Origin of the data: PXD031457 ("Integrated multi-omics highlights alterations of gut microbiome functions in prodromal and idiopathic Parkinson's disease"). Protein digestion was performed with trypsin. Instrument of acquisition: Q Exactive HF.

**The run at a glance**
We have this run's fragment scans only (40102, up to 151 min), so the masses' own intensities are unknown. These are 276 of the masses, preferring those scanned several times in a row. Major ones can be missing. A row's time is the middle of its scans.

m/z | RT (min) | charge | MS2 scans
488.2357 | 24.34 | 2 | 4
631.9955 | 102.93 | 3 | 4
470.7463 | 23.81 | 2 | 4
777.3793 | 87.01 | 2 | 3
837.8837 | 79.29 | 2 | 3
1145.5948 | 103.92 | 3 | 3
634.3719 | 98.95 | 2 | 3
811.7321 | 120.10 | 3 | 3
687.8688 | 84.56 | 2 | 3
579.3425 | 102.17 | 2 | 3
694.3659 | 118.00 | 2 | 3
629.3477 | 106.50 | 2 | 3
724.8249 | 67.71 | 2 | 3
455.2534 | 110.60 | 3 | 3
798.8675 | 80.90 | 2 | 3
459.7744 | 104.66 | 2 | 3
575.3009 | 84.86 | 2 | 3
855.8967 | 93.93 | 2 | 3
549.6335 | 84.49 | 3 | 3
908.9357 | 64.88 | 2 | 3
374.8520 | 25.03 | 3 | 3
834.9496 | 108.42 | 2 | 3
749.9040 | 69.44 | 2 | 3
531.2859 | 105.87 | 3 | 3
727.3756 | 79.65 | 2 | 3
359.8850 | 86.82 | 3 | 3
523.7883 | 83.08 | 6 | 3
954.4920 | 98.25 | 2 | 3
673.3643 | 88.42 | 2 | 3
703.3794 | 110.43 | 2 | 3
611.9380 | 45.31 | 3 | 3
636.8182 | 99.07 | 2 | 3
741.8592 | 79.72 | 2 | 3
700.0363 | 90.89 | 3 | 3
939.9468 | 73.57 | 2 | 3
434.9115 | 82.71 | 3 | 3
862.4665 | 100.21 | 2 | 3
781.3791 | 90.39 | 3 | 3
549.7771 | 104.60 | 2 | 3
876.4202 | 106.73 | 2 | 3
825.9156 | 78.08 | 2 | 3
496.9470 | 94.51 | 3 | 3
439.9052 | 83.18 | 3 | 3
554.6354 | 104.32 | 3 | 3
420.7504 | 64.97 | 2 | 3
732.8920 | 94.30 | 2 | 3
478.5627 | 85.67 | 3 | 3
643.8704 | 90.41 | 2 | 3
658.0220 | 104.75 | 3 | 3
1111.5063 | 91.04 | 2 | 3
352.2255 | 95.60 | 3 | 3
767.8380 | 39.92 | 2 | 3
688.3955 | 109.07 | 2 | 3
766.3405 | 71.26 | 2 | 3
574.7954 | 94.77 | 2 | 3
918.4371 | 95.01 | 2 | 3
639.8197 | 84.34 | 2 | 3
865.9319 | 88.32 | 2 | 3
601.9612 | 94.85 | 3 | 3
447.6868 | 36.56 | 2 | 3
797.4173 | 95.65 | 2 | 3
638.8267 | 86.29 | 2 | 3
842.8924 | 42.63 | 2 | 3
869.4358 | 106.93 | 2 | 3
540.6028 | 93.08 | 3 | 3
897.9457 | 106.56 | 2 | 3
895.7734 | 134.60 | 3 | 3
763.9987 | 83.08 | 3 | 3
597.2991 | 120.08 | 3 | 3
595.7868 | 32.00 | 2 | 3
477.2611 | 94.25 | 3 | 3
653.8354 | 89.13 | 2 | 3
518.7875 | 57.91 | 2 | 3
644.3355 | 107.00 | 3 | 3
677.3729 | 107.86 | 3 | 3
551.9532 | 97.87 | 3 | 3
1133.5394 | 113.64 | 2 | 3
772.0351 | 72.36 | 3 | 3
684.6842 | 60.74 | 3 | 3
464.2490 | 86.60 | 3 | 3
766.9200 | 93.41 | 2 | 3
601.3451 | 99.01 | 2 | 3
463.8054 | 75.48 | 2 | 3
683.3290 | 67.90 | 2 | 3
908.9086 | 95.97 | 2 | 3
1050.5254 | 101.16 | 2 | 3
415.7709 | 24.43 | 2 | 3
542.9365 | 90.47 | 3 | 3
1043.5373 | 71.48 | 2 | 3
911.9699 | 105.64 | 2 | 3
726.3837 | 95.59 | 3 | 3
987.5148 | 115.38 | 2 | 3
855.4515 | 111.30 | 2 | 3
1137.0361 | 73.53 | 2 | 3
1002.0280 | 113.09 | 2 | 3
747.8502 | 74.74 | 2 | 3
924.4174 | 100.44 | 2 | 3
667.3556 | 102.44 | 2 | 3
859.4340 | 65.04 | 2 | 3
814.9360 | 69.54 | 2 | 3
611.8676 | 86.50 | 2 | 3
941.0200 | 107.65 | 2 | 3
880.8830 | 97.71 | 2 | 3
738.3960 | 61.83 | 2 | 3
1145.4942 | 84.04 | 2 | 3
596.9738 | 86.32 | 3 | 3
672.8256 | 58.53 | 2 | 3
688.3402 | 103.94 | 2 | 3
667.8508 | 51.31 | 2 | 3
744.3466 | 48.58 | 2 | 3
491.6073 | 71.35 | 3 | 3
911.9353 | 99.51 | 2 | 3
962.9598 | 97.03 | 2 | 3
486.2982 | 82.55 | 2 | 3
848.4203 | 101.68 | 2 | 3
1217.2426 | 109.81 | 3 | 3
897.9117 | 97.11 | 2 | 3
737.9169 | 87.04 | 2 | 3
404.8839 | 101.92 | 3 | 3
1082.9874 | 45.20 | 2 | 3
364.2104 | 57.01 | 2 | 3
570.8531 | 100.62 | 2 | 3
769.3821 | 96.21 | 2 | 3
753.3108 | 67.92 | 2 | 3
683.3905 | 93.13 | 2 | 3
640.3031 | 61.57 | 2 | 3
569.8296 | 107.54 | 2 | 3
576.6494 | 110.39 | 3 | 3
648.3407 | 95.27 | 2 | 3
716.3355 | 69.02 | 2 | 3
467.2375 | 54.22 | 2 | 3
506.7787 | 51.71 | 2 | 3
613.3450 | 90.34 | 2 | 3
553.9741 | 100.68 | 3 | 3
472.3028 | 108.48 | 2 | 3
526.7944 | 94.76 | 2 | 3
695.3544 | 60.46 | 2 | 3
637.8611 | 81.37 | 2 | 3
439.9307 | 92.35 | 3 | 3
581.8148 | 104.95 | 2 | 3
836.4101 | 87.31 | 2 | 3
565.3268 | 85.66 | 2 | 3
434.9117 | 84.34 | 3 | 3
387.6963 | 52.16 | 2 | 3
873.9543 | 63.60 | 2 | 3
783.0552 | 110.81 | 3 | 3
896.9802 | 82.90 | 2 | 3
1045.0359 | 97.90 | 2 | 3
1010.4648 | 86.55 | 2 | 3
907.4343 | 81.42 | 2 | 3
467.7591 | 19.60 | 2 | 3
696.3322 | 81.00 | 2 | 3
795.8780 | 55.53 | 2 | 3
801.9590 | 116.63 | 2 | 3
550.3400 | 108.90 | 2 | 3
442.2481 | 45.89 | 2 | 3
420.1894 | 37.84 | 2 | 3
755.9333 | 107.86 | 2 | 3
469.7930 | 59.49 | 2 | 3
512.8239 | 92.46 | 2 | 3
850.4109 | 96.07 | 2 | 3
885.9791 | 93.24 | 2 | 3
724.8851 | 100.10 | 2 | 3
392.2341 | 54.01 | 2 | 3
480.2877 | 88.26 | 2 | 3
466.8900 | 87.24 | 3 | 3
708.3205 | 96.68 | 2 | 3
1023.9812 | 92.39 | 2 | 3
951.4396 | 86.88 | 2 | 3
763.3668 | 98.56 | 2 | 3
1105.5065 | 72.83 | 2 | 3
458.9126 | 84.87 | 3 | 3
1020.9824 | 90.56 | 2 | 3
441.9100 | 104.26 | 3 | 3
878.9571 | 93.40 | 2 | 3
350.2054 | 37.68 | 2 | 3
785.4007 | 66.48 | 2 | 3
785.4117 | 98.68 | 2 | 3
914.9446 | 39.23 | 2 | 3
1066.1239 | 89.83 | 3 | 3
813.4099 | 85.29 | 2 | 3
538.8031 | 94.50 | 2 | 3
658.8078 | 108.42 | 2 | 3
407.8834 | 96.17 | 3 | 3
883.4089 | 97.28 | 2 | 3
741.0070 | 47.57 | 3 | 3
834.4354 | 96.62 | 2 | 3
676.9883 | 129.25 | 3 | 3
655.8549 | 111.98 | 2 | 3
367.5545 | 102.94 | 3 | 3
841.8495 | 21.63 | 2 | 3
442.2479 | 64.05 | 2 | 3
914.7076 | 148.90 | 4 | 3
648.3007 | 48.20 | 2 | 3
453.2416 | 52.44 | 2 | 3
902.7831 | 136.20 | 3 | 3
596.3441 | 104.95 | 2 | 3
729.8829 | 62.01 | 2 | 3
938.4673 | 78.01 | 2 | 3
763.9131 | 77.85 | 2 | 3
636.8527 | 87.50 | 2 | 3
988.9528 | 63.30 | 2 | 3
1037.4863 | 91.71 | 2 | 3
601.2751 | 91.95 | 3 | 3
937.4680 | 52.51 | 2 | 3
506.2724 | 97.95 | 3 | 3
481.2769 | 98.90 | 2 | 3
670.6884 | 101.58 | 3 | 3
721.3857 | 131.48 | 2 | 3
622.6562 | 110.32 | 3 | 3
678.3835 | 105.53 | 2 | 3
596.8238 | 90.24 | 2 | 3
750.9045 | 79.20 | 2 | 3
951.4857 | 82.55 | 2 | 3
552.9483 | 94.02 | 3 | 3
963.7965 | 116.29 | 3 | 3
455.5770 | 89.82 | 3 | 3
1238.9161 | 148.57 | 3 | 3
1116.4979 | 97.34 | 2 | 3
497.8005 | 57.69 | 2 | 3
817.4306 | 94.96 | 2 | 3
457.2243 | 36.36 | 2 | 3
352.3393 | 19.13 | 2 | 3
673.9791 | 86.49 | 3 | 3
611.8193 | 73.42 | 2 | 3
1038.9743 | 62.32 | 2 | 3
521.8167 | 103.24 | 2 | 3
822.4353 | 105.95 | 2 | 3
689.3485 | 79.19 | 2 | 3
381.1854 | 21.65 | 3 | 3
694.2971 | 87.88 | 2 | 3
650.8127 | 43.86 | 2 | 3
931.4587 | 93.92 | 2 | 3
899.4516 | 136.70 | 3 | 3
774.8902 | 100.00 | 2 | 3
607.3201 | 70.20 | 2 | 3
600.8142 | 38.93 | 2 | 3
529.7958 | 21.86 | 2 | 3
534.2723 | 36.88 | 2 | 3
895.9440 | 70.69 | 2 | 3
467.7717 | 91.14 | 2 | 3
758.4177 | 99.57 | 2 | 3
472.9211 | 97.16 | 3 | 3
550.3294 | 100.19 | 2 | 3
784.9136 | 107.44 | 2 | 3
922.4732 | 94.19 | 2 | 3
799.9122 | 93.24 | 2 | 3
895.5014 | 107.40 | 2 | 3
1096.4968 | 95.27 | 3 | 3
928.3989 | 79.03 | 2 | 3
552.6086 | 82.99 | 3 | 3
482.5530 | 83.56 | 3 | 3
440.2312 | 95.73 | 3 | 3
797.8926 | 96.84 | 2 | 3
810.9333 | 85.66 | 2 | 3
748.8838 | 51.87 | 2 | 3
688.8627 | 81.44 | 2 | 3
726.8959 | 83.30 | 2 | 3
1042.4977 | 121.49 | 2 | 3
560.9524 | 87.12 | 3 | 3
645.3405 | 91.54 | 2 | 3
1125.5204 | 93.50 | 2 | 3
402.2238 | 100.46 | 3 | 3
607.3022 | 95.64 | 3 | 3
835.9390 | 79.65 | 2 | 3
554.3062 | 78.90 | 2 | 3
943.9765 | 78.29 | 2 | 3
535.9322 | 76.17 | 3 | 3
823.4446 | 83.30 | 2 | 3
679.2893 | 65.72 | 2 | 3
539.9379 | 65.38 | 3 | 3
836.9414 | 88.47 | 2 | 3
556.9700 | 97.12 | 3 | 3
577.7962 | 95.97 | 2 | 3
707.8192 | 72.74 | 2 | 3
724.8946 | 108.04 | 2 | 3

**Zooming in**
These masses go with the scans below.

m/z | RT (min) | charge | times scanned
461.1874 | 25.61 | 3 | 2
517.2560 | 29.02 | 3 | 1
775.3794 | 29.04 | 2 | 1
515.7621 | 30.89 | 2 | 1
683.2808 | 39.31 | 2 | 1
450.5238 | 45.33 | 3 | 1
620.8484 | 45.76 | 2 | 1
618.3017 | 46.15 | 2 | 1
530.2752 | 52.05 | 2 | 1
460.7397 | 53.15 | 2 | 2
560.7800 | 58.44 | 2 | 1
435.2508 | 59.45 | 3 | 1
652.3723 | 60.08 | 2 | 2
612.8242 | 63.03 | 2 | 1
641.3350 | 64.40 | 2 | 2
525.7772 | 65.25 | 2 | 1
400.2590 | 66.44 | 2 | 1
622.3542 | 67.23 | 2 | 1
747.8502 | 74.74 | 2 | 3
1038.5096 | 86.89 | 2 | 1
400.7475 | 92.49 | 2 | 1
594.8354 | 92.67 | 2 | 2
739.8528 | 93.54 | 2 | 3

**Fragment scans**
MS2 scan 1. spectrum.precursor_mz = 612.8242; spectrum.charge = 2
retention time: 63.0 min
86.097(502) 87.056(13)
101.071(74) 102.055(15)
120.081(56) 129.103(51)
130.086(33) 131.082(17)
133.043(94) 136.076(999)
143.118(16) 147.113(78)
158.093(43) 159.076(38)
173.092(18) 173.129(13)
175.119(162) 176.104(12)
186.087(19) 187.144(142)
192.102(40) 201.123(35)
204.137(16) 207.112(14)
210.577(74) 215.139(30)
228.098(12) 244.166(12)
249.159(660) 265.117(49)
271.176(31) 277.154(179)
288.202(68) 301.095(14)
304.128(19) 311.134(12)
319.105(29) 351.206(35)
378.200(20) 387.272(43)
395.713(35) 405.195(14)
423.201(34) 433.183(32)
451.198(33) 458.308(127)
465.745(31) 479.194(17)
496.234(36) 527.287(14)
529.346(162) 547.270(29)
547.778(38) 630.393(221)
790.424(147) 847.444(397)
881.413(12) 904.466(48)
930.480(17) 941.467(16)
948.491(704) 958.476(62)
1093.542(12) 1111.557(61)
Likeliest peptide: LYTNCTAAVLR (99%)
Interpreted peaks:
86.097: imm. L/I
87.056: imm. N
136.076: imm. Y
158.093: y1-NH3
173.092: TA internal
175.119: y1
249.159: a2
265.117: YT internal
271.176: y2-NH3
277.154: b2
288.202: y2
301.095: TNC-H2O internal
319.105: TNC internal
378.200: b3
387.272: y3
458.308: y4
465.745: y9-H2O++
529.346: y5
630.393: y6
847.444: y8
930.480: y9-H2O
948.491: y9
1093.542: y10-H2O
1111.557: y10

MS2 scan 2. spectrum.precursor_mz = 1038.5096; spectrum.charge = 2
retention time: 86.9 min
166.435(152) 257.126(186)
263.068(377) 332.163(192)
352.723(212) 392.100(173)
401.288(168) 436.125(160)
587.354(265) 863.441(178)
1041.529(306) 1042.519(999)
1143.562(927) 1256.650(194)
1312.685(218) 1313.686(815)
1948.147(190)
Likeliest peptide: AIM[Oxidation]DSDLGITPENN[Deamidated]GEIIR isolated at M+1 (80%)
Interpreted peaks:
332.163: b3
401.288: y3
587.354: y5
1042.519: y9
1143.562: y10
1256.650: y11
1313.686: y12

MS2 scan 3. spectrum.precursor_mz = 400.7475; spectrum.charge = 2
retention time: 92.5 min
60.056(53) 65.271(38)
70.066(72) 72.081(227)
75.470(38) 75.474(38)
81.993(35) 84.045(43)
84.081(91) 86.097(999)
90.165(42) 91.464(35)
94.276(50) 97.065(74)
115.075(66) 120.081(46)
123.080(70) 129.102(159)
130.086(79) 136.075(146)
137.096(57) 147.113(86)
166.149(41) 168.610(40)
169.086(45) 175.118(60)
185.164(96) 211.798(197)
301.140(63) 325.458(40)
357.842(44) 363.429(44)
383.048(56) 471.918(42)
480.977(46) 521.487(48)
Likeliest peptide: unknown

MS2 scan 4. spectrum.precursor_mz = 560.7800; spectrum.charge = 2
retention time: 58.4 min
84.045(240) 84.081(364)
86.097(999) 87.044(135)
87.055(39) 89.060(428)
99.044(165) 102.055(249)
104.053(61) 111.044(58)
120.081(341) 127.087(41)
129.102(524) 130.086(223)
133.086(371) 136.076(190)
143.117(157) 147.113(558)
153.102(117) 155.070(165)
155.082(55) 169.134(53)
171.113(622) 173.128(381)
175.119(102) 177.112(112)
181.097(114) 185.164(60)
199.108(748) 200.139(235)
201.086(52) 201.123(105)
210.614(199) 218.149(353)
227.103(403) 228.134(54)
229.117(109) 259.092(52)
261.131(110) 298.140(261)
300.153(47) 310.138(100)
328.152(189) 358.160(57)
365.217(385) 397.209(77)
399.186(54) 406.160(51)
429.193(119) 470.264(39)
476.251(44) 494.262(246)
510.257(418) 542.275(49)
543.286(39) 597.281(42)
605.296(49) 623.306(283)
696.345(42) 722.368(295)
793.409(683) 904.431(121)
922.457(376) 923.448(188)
Likeliest peptide: TPEAVEEFAK (99%)
Interpreted peaks:
84.045: imm. E-H2O
84.081: imm. K-NH3
102.055: imm. E
120.081: imm. F
129.102: y1-H2O
130.086: y1-NH3
147.113: y1
171.113: a2
181.097: b2-H2O
199.108: b2
200.139: y2-H2O
201.086: EA internal
201.123: y2-NH3
218.149: y2
227.103: PE internal
229.117: VE internal
259.092: EE internal
298.140: PEA internal
300.153: a3
310.138: b3-H2O
328.152: b3
358.160: VEE internal
365.217: y3
397.209: y7++
399.186: b4
406.160: EEF internal
476.251: y4-H2O
494.262: y4
510.257: y9++
605.296: y5-H2O
623.306: y5
722.368: y6
793.409: y7
904.431: y8-H2O
922.457: y8

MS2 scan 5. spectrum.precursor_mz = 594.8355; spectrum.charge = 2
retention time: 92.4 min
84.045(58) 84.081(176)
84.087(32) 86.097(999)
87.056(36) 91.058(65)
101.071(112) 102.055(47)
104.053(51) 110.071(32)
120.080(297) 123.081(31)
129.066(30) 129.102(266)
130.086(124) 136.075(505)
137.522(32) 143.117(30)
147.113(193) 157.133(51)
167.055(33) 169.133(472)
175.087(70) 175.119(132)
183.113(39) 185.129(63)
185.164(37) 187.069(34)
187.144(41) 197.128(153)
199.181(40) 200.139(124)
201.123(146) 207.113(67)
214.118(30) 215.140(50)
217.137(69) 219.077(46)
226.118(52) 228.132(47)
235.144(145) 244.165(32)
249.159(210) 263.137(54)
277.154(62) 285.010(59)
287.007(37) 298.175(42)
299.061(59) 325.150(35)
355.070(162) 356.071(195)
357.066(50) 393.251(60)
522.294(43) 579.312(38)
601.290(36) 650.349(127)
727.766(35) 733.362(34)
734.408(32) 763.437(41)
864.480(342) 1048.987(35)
Likeliest peptide: GAPVTLAGEFVK (99%)
Interpreted peaks:
84.045: imm. E-H2O
84.081: imm. K-NH3
86.097: imm. L/I
101.071: a2
102.055: imm. E
120.080: imm. F
129.066: b2
129.102: y1-H2O
130.086: y1-NH3
147.113: y1
226.118: b3
298.175: PVT internal
393.251: y3
522.294: y4
579.312: y5
650.349: y6
763.437: y7
864.480: y8

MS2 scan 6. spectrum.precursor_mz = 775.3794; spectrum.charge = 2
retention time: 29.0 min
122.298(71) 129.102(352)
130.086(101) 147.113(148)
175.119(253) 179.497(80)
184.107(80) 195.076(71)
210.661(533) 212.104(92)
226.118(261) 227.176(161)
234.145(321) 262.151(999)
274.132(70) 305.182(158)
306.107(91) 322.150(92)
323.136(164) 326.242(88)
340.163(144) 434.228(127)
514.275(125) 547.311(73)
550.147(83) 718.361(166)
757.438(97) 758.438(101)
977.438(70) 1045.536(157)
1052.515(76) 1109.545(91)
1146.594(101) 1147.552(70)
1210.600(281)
Likeliest peptide: NPQTGETM[Oxidation]KIEASK (99%)
Interpreted peaks:
129.102: y1-H2O
130.086: y1-NH3
147.113: y1
184.107: a2
195.076: b2-NH3
212.104: b2
234.145: y2
305.182: y3
322.150: b3-H2O
323.136: b3-NH3
340.163: b3
434.228: y4
547.311: y5
718.361: y13++
758.438: y7-CH4SO
1109.545: y10
1210.600: y11

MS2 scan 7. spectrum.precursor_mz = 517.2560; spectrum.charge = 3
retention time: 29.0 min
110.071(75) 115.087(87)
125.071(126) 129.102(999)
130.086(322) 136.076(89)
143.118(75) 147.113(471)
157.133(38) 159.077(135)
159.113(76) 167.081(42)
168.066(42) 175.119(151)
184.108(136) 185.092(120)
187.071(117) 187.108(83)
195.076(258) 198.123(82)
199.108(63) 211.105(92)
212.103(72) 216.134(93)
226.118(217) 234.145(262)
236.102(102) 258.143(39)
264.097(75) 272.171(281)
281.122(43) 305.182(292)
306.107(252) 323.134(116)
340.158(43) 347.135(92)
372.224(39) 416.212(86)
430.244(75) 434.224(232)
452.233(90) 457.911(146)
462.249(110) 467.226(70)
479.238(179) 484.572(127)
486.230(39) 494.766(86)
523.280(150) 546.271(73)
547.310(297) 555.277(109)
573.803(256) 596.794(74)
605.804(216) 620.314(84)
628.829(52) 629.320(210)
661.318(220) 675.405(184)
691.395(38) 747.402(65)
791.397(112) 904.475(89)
Same neutral mass as scan 6, at another charge and at about the same time. The peaks in common include that scan's b2, b3, y1, y2, y3, y4 and y5.
Likeliest peptide: NPQTGETM[Oxidation]KIEASK (99%)
Interpreted peaks:
129.102: y1-H2O
130.086: y1-NH3
147.113: y1
184.108: a2
195.076: b2-NH3
212.103: b2
216.134: y2-H2O
234.145: y2
305.182: y3
323.134: b3-NH3
340.158: b3
416.212: y4-H2O
430.244: y8-CH4SO++
434.224: y4
462.249: y8++
479.238: y13+++
523.280: y10-CH4SO++
546.271: y10-H2O++
547.310: y5
555.277: y10++
573.803: y11-CH4SO++
596.794: y11-H2O++
605.804: y11++
661.318: y12-NH3++
675.405: y6

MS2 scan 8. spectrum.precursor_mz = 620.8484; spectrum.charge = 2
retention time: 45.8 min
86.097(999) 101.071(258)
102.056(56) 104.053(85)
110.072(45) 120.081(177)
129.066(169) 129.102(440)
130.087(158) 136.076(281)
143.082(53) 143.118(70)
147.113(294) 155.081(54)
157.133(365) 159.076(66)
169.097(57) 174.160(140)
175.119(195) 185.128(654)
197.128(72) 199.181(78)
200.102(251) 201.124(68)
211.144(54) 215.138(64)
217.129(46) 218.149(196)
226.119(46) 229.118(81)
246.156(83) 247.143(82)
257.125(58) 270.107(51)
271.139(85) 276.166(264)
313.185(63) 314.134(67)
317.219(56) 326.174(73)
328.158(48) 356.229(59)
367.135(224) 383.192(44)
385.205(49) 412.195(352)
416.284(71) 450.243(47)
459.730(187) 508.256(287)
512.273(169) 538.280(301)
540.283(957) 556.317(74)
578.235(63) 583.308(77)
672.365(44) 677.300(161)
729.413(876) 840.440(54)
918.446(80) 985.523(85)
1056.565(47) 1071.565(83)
Likeliest peptide: LAAGAQPTDVVAK (99%)
Interpreted peaks:
86.097: imm. L/I
101.071: imm. Q
129.102: y1-H2O
130.087: y1-NH3
147.113: y1
157.133: a2
185.128: b2
200.102: AAG internal
201.124: y2-NH3
218.149: y2
257.125: GAQ internal
271.139: AAGA internal
313.185: b4
314.134: PTD internal
317.219: y3
328.158: AGAQ internal
385.205: DVVA internal
416.284: y4
512.273: b6
583.308: PTDVVA internal
729.413: y7
840.440: y8-NH3
985.523: y10
1056.565: y11

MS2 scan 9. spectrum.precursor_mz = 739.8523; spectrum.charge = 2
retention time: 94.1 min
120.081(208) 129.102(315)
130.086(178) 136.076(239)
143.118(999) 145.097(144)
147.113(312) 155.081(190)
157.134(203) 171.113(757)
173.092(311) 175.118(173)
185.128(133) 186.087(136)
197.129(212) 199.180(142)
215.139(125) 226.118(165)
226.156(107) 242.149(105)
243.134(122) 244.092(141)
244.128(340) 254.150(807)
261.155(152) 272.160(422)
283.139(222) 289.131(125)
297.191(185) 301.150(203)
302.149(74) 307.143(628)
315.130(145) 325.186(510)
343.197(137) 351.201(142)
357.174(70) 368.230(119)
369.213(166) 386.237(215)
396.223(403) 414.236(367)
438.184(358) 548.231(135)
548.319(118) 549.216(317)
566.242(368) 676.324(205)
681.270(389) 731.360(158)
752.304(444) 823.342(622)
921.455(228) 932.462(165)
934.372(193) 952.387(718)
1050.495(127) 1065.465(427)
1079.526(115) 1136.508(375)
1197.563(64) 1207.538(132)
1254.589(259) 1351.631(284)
Likeliest peptide: GLTAAIEAADQMC[Carbamidomethyl]K (99%)
Interpreted peaks:
129.102: y1-H2O
130.086: y1-NH3
143.118: a2
145.097: TA-CO internal
147.113: y1
155.081: TA-H2O internal
157.134: AI-CO internal
171.113: b2
173.092: TA internal
185.128: AI internal
197.129: LT-H2O internal
215.139: LT internal
226.118: TAA-H2O internal
243.134: IE internal
244.092: DQ internal
244.128: TAA internal
254.150: b3-H2O
272.160: b3
289.131: y2-H2O
307.143: y2
315.130: ADQ internal
325.186: b4-H2O
343.197: b4
386.237: a5
396.223: b5-H2O
414.236: b5
438.184: y3
548.231: y4-H2O
549.216: y4-NH3
566.242: y4
681.270: y5
752.304: y6
823.342: y7
934.372: y8-H2O
952.387: y8
1065.465: y9
1136.508: y10
1207.538: y11

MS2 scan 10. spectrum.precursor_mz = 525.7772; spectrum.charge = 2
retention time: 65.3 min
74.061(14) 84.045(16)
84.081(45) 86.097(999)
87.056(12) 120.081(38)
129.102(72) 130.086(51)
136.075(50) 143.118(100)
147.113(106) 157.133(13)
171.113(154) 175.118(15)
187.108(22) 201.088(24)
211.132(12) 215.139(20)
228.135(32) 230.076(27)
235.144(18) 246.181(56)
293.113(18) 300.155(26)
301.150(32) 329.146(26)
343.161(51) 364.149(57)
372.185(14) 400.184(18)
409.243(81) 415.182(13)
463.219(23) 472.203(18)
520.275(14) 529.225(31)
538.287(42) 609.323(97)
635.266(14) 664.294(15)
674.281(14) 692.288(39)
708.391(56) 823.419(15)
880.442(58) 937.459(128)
Likeliest peptide: none found

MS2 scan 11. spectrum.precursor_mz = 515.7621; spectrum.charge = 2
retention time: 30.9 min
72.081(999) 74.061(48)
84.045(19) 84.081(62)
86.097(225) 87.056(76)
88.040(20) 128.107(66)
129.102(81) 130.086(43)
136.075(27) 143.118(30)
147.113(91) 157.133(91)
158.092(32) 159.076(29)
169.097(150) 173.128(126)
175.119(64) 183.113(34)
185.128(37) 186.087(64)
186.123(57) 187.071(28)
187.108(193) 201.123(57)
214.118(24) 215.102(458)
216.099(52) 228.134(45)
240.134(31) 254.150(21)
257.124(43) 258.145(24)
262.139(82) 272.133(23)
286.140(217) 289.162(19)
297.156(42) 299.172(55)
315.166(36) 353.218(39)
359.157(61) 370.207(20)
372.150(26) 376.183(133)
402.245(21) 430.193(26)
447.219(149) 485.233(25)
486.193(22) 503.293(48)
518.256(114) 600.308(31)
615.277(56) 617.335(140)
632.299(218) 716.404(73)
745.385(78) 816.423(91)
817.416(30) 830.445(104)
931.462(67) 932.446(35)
Likeliest peptide: VDALNAANDK (99%)
Interpreted peaks:
72.081: imm. V
84.081: imm. K-NH3
86.097: imm. L/I
87.056: imm. N
88.040: imm. D
129.102: y1-H2O
130.086: y1-NH3
147.113: y1
157.133: AL-CO internal
158.092: NA-CO internal
159.076: DA-CO internal
185.128: AL internal
186.087: NA internal
187.071: DA internal
187.108: a2
215.102: b2
228.134: LN internal
257.124: NAA internal
258.145: a3
262.139: y2
286.140: b3
299.172: ALN internal
359.157: y3-NH3
370.207: ALNA internal
372.150: AAND internal
376.183: y3
430.193: y4-NH3
447.219: y4
518.256: y5
615.277: y6-NH3
632.299: y6
745.385: y7
816.423: y8

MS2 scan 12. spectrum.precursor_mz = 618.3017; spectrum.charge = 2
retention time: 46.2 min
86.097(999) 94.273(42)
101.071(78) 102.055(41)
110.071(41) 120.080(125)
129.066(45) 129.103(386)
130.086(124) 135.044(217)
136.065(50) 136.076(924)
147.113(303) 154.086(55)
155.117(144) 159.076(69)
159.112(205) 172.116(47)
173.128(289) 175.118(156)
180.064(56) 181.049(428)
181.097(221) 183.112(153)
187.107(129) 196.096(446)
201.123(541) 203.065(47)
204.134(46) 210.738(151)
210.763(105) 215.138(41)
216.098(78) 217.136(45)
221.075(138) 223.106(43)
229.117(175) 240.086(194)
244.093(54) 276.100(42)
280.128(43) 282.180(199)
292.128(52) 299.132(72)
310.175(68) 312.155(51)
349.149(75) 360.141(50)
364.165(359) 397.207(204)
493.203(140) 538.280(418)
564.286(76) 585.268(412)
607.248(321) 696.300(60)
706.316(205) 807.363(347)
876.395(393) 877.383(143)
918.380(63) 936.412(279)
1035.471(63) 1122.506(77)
Likeliest peptide: LSVETVNEC[Carbamidomethyl]GK (99%)
Interpreted peaks:
86.097: imm. L/I
102.055: imm. E
129.103: y1-H2O
130.086: y1-NH3
147.113: y1
173.128: a2
183.112: b2-H2O
187.107: y2-NH3
201.123: b2
204.134: y2
282.180: b3-H2O
364.165: y3
493.203: y4
607.248: y5
706.316: y6
807.363: y7
936.412: y8
1035.471: y9
1122.506: y10

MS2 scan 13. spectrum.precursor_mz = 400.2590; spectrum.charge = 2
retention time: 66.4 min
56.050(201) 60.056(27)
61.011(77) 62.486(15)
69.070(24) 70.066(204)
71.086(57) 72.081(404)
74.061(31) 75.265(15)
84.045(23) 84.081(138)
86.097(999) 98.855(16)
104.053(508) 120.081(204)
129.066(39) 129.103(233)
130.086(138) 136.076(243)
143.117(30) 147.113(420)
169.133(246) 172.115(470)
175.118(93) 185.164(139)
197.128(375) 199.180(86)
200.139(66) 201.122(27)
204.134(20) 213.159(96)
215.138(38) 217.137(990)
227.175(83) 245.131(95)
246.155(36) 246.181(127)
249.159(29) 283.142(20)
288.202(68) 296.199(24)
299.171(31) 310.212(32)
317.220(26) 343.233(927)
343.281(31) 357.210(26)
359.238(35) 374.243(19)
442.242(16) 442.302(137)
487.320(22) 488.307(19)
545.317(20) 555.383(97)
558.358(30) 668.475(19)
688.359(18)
Likeliest peptide: MIIVPVK (99%)
Interpreted peaks:
70.066: imm. P
72.081: imm. V
84.081: imm. K-NH3
86.097: imm. L/I
104.053: imm. M
129.103: y1-H2O
130.086: y1-NH3
147.113: y1
169.133: VP-CO internal
185.164: IV-CO internal
197.128: VP internal
199.180: II-CO internal
213.159: IV internal
217.137: a2
227.175: II internal
245.131: b2
246.181: y2
296.199: VPV internal
310.212: IVP internal
343.233: y3
442.302: y4
555.383: y5
668.475: y6

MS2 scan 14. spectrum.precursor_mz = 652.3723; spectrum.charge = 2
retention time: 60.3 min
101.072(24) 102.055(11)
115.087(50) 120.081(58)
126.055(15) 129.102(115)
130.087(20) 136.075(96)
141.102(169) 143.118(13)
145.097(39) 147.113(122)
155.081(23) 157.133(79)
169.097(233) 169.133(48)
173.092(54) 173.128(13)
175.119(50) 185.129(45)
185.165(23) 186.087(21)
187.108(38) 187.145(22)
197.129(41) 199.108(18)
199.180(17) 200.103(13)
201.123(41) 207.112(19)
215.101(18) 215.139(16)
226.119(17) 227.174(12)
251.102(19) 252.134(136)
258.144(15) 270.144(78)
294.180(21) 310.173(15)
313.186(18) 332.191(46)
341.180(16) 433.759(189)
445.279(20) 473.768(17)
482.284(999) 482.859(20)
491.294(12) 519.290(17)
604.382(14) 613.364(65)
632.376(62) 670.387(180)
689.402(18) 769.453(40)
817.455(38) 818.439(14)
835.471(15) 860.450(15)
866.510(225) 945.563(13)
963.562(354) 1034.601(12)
Likeliest peptide: ATPAPPVGPALGQK (99%)
Interpreted peaks:
101.072: imm. Q
129.102: y1-H2O
130.087: y1-NH3
141.102: PA-CO internal
145.097: a2
147.113: y1
155.081: b2-H2O
157.133: AL-CO internal
169.097: PA internal
169.133: PV-CO internal
173.092: b2
185.129: AL internal
186.087: GQ internal
197.129: PV internal
199.108: TP internal
226.119: GPA internal
252.134: b3-H2O
258.144: y2-NH3
270.144: b3
294.180: PPV internal
313.186: a4
332.191: y3
341.180: b4
433.759: y9++
445.279: y4
473.768: y10-NH3++
482.284: y10++
519.290: PAPPVG internal
613.364: y6
670.387: y7
769.453: y8
866.510: y9
963.562: y10
1034.601: y11

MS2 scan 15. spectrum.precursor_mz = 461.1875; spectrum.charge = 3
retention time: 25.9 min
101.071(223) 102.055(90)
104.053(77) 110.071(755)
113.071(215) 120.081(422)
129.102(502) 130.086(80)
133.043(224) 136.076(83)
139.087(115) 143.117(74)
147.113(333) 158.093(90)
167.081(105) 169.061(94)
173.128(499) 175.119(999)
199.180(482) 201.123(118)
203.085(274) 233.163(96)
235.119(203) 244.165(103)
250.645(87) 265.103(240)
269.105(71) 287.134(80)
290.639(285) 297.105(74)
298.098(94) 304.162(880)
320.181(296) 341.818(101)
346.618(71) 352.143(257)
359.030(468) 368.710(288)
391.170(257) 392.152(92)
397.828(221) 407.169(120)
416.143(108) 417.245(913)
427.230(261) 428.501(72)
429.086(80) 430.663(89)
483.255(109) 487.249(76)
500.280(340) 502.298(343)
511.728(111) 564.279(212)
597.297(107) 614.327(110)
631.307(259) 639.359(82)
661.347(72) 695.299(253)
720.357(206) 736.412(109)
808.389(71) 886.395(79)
Likeliest peptide: MM[Oxidation]HC[Carbamidomethyl]QNM[Oxidation]LER (50%); alternatively M[Oxidation]MHC[Carbamidomethyl]QNM[Oxidation]LER (45%)
Interpreted peaks for the leading candidate:
101.071: imm. Q
102.055: imm. E
104.053: imm. M
110.071: imm. H
133.043: imm. C(cam)
158.093: y1-NH3
175.119: y1
287.134: y2-NH3
304.162: y2
352.143: b3-CH4SO
416.143: b3
417.245: y3
500.280: y4-CH4SO
564.279: y4
614.327: y5-CH4SO

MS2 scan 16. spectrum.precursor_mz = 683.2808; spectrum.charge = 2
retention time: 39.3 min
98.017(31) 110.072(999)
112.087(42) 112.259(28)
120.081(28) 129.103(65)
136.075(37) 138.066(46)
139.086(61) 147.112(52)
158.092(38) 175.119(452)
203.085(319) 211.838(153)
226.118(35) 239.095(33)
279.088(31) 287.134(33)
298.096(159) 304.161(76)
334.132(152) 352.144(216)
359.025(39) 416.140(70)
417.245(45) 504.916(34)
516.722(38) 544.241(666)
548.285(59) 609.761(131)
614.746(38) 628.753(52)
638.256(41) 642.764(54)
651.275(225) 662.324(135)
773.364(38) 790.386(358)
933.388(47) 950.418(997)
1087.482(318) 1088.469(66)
Likeliest peptide: M[Oxidation]MHC[Carbamidomethyl]QNMLER (90%); alternatively MM[Oxidation]HC[Carbamidomethyl]QNMLER (10%)
Interpreted peaks for the leading candidate:
110.072: imm. H
112.087: imm. R-NH3
158.092: y1-NH3
175.119: y1
287.134: y2-NH3
298.096: HC[Carbamidomethyl] internal
304.161: y2
352.144: b3-CH4SO
416.140: b3
417.245: y3
544.241: y8++
548.285: y4
609.761: y9++
662.324: y5
773.364: y6-NH3
790.386: y6
933.388: y7-NH3
950.418: y7
1087.482: y8

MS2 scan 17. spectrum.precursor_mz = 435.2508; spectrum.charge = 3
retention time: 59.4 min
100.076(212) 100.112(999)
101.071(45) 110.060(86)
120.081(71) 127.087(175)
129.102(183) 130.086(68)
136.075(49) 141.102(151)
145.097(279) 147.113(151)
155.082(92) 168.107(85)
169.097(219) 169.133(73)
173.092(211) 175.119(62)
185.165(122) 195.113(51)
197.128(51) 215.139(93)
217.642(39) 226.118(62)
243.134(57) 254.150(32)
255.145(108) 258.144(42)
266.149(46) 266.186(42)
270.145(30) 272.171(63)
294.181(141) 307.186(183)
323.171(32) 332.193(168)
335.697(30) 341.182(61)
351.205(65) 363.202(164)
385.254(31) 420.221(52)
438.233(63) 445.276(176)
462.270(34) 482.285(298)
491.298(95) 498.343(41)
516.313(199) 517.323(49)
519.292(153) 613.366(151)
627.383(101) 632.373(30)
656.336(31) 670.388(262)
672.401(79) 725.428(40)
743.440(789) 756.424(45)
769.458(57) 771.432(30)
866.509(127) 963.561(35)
Same neutral mass as scan 14, in a different charge state. Shared peaks include scan 14's y3, y4, y6, y7, y8, y9, y10 and y10++.
Likeliest peptide: ATPAPPVGPALGQK (99%)
Interpreted peaks:
101.071: imm. Q
129.102: y1-H2O
130.086: y1-NH3
145.097: a2
147.113: y1
155.082: b2-H2O
173.092: b2
226.118: GPA internal
254.150: PVG internal
258.144: y2-NH3
266.149: PAP internal
270.145: b3
294.181: PPV internal
307.186: y6++
323.171: b4-H2O
332.193: y3
335.697: y7++
341.182: b4
351.205: PPVG internal
363.202: PAPP internal
420.221: b5-H2O
438.233: b5
445.276: y4
462.270: PAPPV internal
482.285: y10++
516.313: y5
519.292: PAPPVG internal
613.366: y6
670.388: y7
769.458: y8
866.509: y9
963.561: y10

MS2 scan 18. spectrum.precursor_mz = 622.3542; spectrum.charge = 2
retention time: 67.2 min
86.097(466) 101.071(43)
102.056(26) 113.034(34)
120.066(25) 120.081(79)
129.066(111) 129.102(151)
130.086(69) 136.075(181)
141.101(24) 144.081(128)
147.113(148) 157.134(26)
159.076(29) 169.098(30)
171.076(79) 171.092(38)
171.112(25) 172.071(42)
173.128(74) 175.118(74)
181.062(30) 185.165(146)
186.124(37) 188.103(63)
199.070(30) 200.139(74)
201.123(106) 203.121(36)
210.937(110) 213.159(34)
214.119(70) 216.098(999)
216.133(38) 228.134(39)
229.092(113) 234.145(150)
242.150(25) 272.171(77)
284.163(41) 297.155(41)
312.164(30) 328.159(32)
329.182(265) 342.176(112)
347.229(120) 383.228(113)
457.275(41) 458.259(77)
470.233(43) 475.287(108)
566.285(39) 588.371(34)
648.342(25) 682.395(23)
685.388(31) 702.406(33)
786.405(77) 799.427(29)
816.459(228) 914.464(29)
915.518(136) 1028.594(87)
Likeliest peptide: TNLVNNIQLSK (99%)
Interpreted peaks:
86.097: imm. L/I
101.071: imm. Q
129.102: y1-H2O
130.086: y1-NH3
147.113: y1
173.128: LS-CO internal
185.165: LV-CO internal
186.124: VN-CO internal
188.103: a2
199.070: b2-NH3
200.139: NL-CO internal
201.123: LS internal
213.159: LV internal
214.119: VN internal
216.098: b2
216.133: y2-H2O
228.134: NL internal
229.092: NN internal
234.145: y2
242.150: IQ internal
328.159: VNN internal
329.182: b3
342.176: NNI internal
347.229: y3
457.275: y4-H2O
470.233: NNIQ internal
475.287: y4
588.371: y5
685.388: y6-NH3
702.406: y6
799.427: y7-NH3
816.459: y7
915.518: y8

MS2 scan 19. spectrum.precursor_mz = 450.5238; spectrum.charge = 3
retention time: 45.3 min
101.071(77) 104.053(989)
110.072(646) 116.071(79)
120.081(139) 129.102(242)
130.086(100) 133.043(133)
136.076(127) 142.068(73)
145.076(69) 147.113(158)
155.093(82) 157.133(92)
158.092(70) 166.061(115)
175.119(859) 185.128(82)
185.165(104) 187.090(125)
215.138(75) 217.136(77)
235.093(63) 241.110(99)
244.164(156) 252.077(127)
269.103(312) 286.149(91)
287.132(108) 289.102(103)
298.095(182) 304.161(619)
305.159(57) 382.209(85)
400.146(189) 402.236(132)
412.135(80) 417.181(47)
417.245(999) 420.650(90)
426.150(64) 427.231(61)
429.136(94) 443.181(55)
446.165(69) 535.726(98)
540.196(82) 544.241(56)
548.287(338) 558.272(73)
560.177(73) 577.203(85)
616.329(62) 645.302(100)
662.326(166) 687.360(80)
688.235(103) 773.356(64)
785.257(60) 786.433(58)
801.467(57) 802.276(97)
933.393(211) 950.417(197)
Against scan 16, this peptide measures about 16.00 Da lighter. Recurring here: scan 16's y1, y2, y3, y4, y5, y7 and y8++. Moved by the same mass: scan 16's b3 to 400.146.
Likeliest peptide: MMHC[Carbamidomethyl]QNMLER (99%)
Interpreted peaks:
101.071: imm. Q
104.053: imm. M
110.072: imm. H
133.043: imm. C(cam)
158.092: y1-NH3
175.119: y1
235.093: a2
286.149: y2-H2O
287.132: y2-NH3
298.095: HC[Carbamidomethyl] internal
304.161: y2
400.146: b3
417.245: y3
429.136: MHC[Carbamidomethyl] internal
535.726: y8-NH3++
540.196: HC[Carbamidomethyl]QN internal
544.241: y8++
548.287: y4
560.177: b4
645.302: y5-NH3
662.326: y5
688.235: b5
773.356: y6-NH3
785.257: b6-NH3
802.276: b6
933.393: y7-NH3
950.417: y7

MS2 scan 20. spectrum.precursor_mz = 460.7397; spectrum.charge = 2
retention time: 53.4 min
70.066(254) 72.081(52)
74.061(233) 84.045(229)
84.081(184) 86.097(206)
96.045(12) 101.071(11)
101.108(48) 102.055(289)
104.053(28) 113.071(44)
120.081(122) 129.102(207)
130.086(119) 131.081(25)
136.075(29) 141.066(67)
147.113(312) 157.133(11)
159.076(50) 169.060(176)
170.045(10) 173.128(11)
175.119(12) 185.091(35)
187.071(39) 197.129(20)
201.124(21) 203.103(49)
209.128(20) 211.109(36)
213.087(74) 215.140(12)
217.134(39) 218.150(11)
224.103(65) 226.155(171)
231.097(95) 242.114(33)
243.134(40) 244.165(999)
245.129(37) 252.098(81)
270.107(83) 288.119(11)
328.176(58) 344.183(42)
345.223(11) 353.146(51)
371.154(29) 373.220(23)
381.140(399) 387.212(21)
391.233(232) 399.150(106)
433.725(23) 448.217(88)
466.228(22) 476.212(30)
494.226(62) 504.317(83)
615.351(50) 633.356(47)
Likeliest peptide: EGTELFPK (99%)
Interpreted peaks:
70.066: imm. P
74.061: imm. T
84.045: imm. E-H2O
84.081: imm. K-NH3
86.097: imm. L/I
101.108: imm. K
102.055: a1
120.081: imm. F
129.102: y1-H2O
130.086: y1-NH3
147.113: y1
159.076: a2
169.060: b2-H2O
187.071: b2
203.103: TE-CO internal
213.087: TE-H2O internal
215.140: EL-CO internal
217.134: FP-CO internal
226.155: y2-H2O
231.097: TE internal
243.134: EL internal
244.165: y2
245.129: FP internal
270.107: b3-H2O
288.119: b3
344.183: TEL internal
373.220: y3-H2O
387.212: y7-H2O++
391.233: y3
399.150: b4-H2O
504.317: y4
615.351: y5-H2O
633.356: y5

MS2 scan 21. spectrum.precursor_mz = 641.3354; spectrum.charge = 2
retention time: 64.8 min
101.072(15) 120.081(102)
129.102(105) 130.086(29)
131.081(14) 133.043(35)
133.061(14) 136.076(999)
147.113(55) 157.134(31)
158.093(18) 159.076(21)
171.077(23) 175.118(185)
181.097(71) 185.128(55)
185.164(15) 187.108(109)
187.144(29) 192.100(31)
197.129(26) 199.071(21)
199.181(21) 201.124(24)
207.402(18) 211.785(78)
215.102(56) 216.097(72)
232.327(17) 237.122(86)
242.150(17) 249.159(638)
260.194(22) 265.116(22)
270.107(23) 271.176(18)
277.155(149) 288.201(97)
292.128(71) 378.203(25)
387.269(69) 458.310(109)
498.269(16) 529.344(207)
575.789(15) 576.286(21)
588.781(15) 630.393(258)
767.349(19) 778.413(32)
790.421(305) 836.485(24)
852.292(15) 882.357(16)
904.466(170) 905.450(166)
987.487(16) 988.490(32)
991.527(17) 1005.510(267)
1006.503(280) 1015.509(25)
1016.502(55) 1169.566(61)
Compared with scan 1, this peptide measures about 57.02 Da heavier. The peaks in common include that scan's b2, b3, y1, y2, y3, y4, y5 and y6. Shifted by that mass: scan 1's y8 to 904.466, y9 to 1005.510.
Likeliest peptide: LYTNC[Carbamidomethyl]TAAVLR (99%)
Interpreted peaks:
133.043: imm. C(cam)
136.076: imm. Y
158.093: y1-NH3
175.118: y1
216.097: TN internal
237.122: YT-CO internal
242.150: AAV internal
249.159: a2
265.116: YT internal
271.176: y2-NH3
277.155: b2
288.201: y2
378.203: b3
387.269: y3
458.310: y4
529.344: y5
575.789: y10-H2O++
576.286: y10-NH3++
630.393: y6
790.421: y7
904.466: y8
987.487: y9-H2O
988.490: y9-NH3
1005.510: y9

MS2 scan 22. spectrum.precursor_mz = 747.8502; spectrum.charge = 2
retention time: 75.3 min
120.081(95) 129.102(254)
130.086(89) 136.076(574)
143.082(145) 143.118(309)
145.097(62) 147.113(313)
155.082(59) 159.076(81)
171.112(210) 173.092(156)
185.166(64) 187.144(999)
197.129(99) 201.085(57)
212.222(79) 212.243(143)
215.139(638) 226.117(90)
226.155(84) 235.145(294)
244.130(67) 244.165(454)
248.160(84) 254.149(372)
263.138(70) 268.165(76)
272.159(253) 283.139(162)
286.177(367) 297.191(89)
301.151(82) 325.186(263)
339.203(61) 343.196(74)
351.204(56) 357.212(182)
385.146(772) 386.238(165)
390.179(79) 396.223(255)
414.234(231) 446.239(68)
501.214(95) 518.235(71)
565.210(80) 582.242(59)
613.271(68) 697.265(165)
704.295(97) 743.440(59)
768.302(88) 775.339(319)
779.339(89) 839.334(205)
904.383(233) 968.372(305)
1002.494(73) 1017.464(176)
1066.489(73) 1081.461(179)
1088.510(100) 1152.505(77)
Relative to scan 9, the neutral mass is about 16.00 Da heavier. Shared peaks include scan 9's b2, b3, b4, b5 and y1. Shifted by that mass: scan 9's y4 to 582.242, y5 to 697.265, y6 to 768.302, y7 to 839.334, y8 to 968.372.
Likeliest peptide: GLTAAIEAADQM[Oxidation]C[Carbamidomethyl]K (99%)
Interpreted peaks:
129.102: y1-H2O
130.086: y1-NH3
143.118: a2
147.113: y1
171.112: b2
226.117: TAA-H2O internal
244.130: TAA internal
244.165: a3
254.149: b3-H2O
268.165: LTA-H2O internal
272.159: b3
286.177: LTA internal
325.186: b4-H2O
343.196: b4
357.212: LTAA internal
386.238: a5
390.179: y3-CH4SO
396.223: b5-H2O
414.234: b5
518.235: y4-CH4SO
565.210: y4-NH3
582.242: y4
697.265: y5
768.302: y6
775.339: y7-CH4SO
839.334: y7
904.383: y8-CH4SO
968.372: y8
1017.464: y9-CH4SO
1081.461: y9
1152.505: y10

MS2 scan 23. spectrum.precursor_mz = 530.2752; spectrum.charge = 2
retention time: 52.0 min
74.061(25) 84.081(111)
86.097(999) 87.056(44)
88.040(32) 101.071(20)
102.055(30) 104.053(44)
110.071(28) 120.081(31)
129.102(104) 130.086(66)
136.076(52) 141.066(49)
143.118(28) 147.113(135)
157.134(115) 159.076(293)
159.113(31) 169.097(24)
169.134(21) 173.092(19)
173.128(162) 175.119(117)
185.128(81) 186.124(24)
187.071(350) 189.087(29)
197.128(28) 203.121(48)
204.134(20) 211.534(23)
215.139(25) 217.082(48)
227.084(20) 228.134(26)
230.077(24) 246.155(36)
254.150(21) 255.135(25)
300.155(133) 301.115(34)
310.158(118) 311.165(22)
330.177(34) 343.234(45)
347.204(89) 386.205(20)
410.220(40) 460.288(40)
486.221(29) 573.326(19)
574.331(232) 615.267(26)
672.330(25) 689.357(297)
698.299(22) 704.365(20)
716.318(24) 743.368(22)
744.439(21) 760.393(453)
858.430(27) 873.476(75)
Likeliest peptide: DALADNLTAR (99%)
Interpreted peaks:
74.061: imm. T
86.097: imm. L/I
87.056: imm. N
88.040: a1
157.134: AL-CO internal
159.076: a2
173.092: TA internal
175.119: y1
185.128: AL internal
187.071: b2
197.128: LT-H2O internal
215.139: LT internal
228.134: NL internal
230.077: DN internal
246.155: y2
300.155: b3
301.115: ADN internal
330.177: y3-NH3
347.204: y3
460.288: y4
486.221: b5
574.331: y5
672.330: y6-NH3
689.357: y6
743.368: y7-NH3
760.393: y7
873.476: y8

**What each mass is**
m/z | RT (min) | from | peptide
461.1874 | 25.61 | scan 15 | MM[Oxidation]HC[Carbamidomethyl]QNM[Oxidation]LER (site uncertain)
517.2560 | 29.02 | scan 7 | NPQTGETM[Oxidation]KIEASK
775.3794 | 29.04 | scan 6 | NPQTGETM[Oxidation]KIEASK
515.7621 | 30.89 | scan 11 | VDALNAANDK
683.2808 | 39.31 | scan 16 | M[Oxidation]MHC[Carbamidomethyl]QNMLER (site uncertain)
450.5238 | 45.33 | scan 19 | MMHC[Carbamidomethyl]QNMLER
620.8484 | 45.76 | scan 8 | LAAGAQPTDVVAK
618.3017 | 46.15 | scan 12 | LSVETVNEC[Carbamidomethyl]GK
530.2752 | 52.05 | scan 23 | DALADNLTAR
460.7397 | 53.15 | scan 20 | EGTELFPK
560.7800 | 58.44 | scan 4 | TPEAVEEFAK
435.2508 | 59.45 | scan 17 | ATPAPPVGPALGQK
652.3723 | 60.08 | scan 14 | ATPAPPVGPALGQK
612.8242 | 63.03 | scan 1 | LYTNCTAAVLR
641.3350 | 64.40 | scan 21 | LYTNC[Carbamidomethyl]TAAVLR
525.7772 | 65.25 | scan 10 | unlabelled
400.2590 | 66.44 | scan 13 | MIIVPVK
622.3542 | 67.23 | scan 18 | TNLVNNIQLSK
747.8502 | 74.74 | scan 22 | GLTAAIEAADQM[Oxidation]C[Carbamidomethyl]K
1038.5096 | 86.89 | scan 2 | AIM[Oxidation]DSDLGITPENN[Deamidated]GEIIR isolated at M+1 (uncertain)
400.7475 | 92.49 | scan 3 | unlabelled
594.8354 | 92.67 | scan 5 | GAPVTLAGEFVK
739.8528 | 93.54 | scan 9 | GLTAAIEAADQMC[Carbamidomethyl]K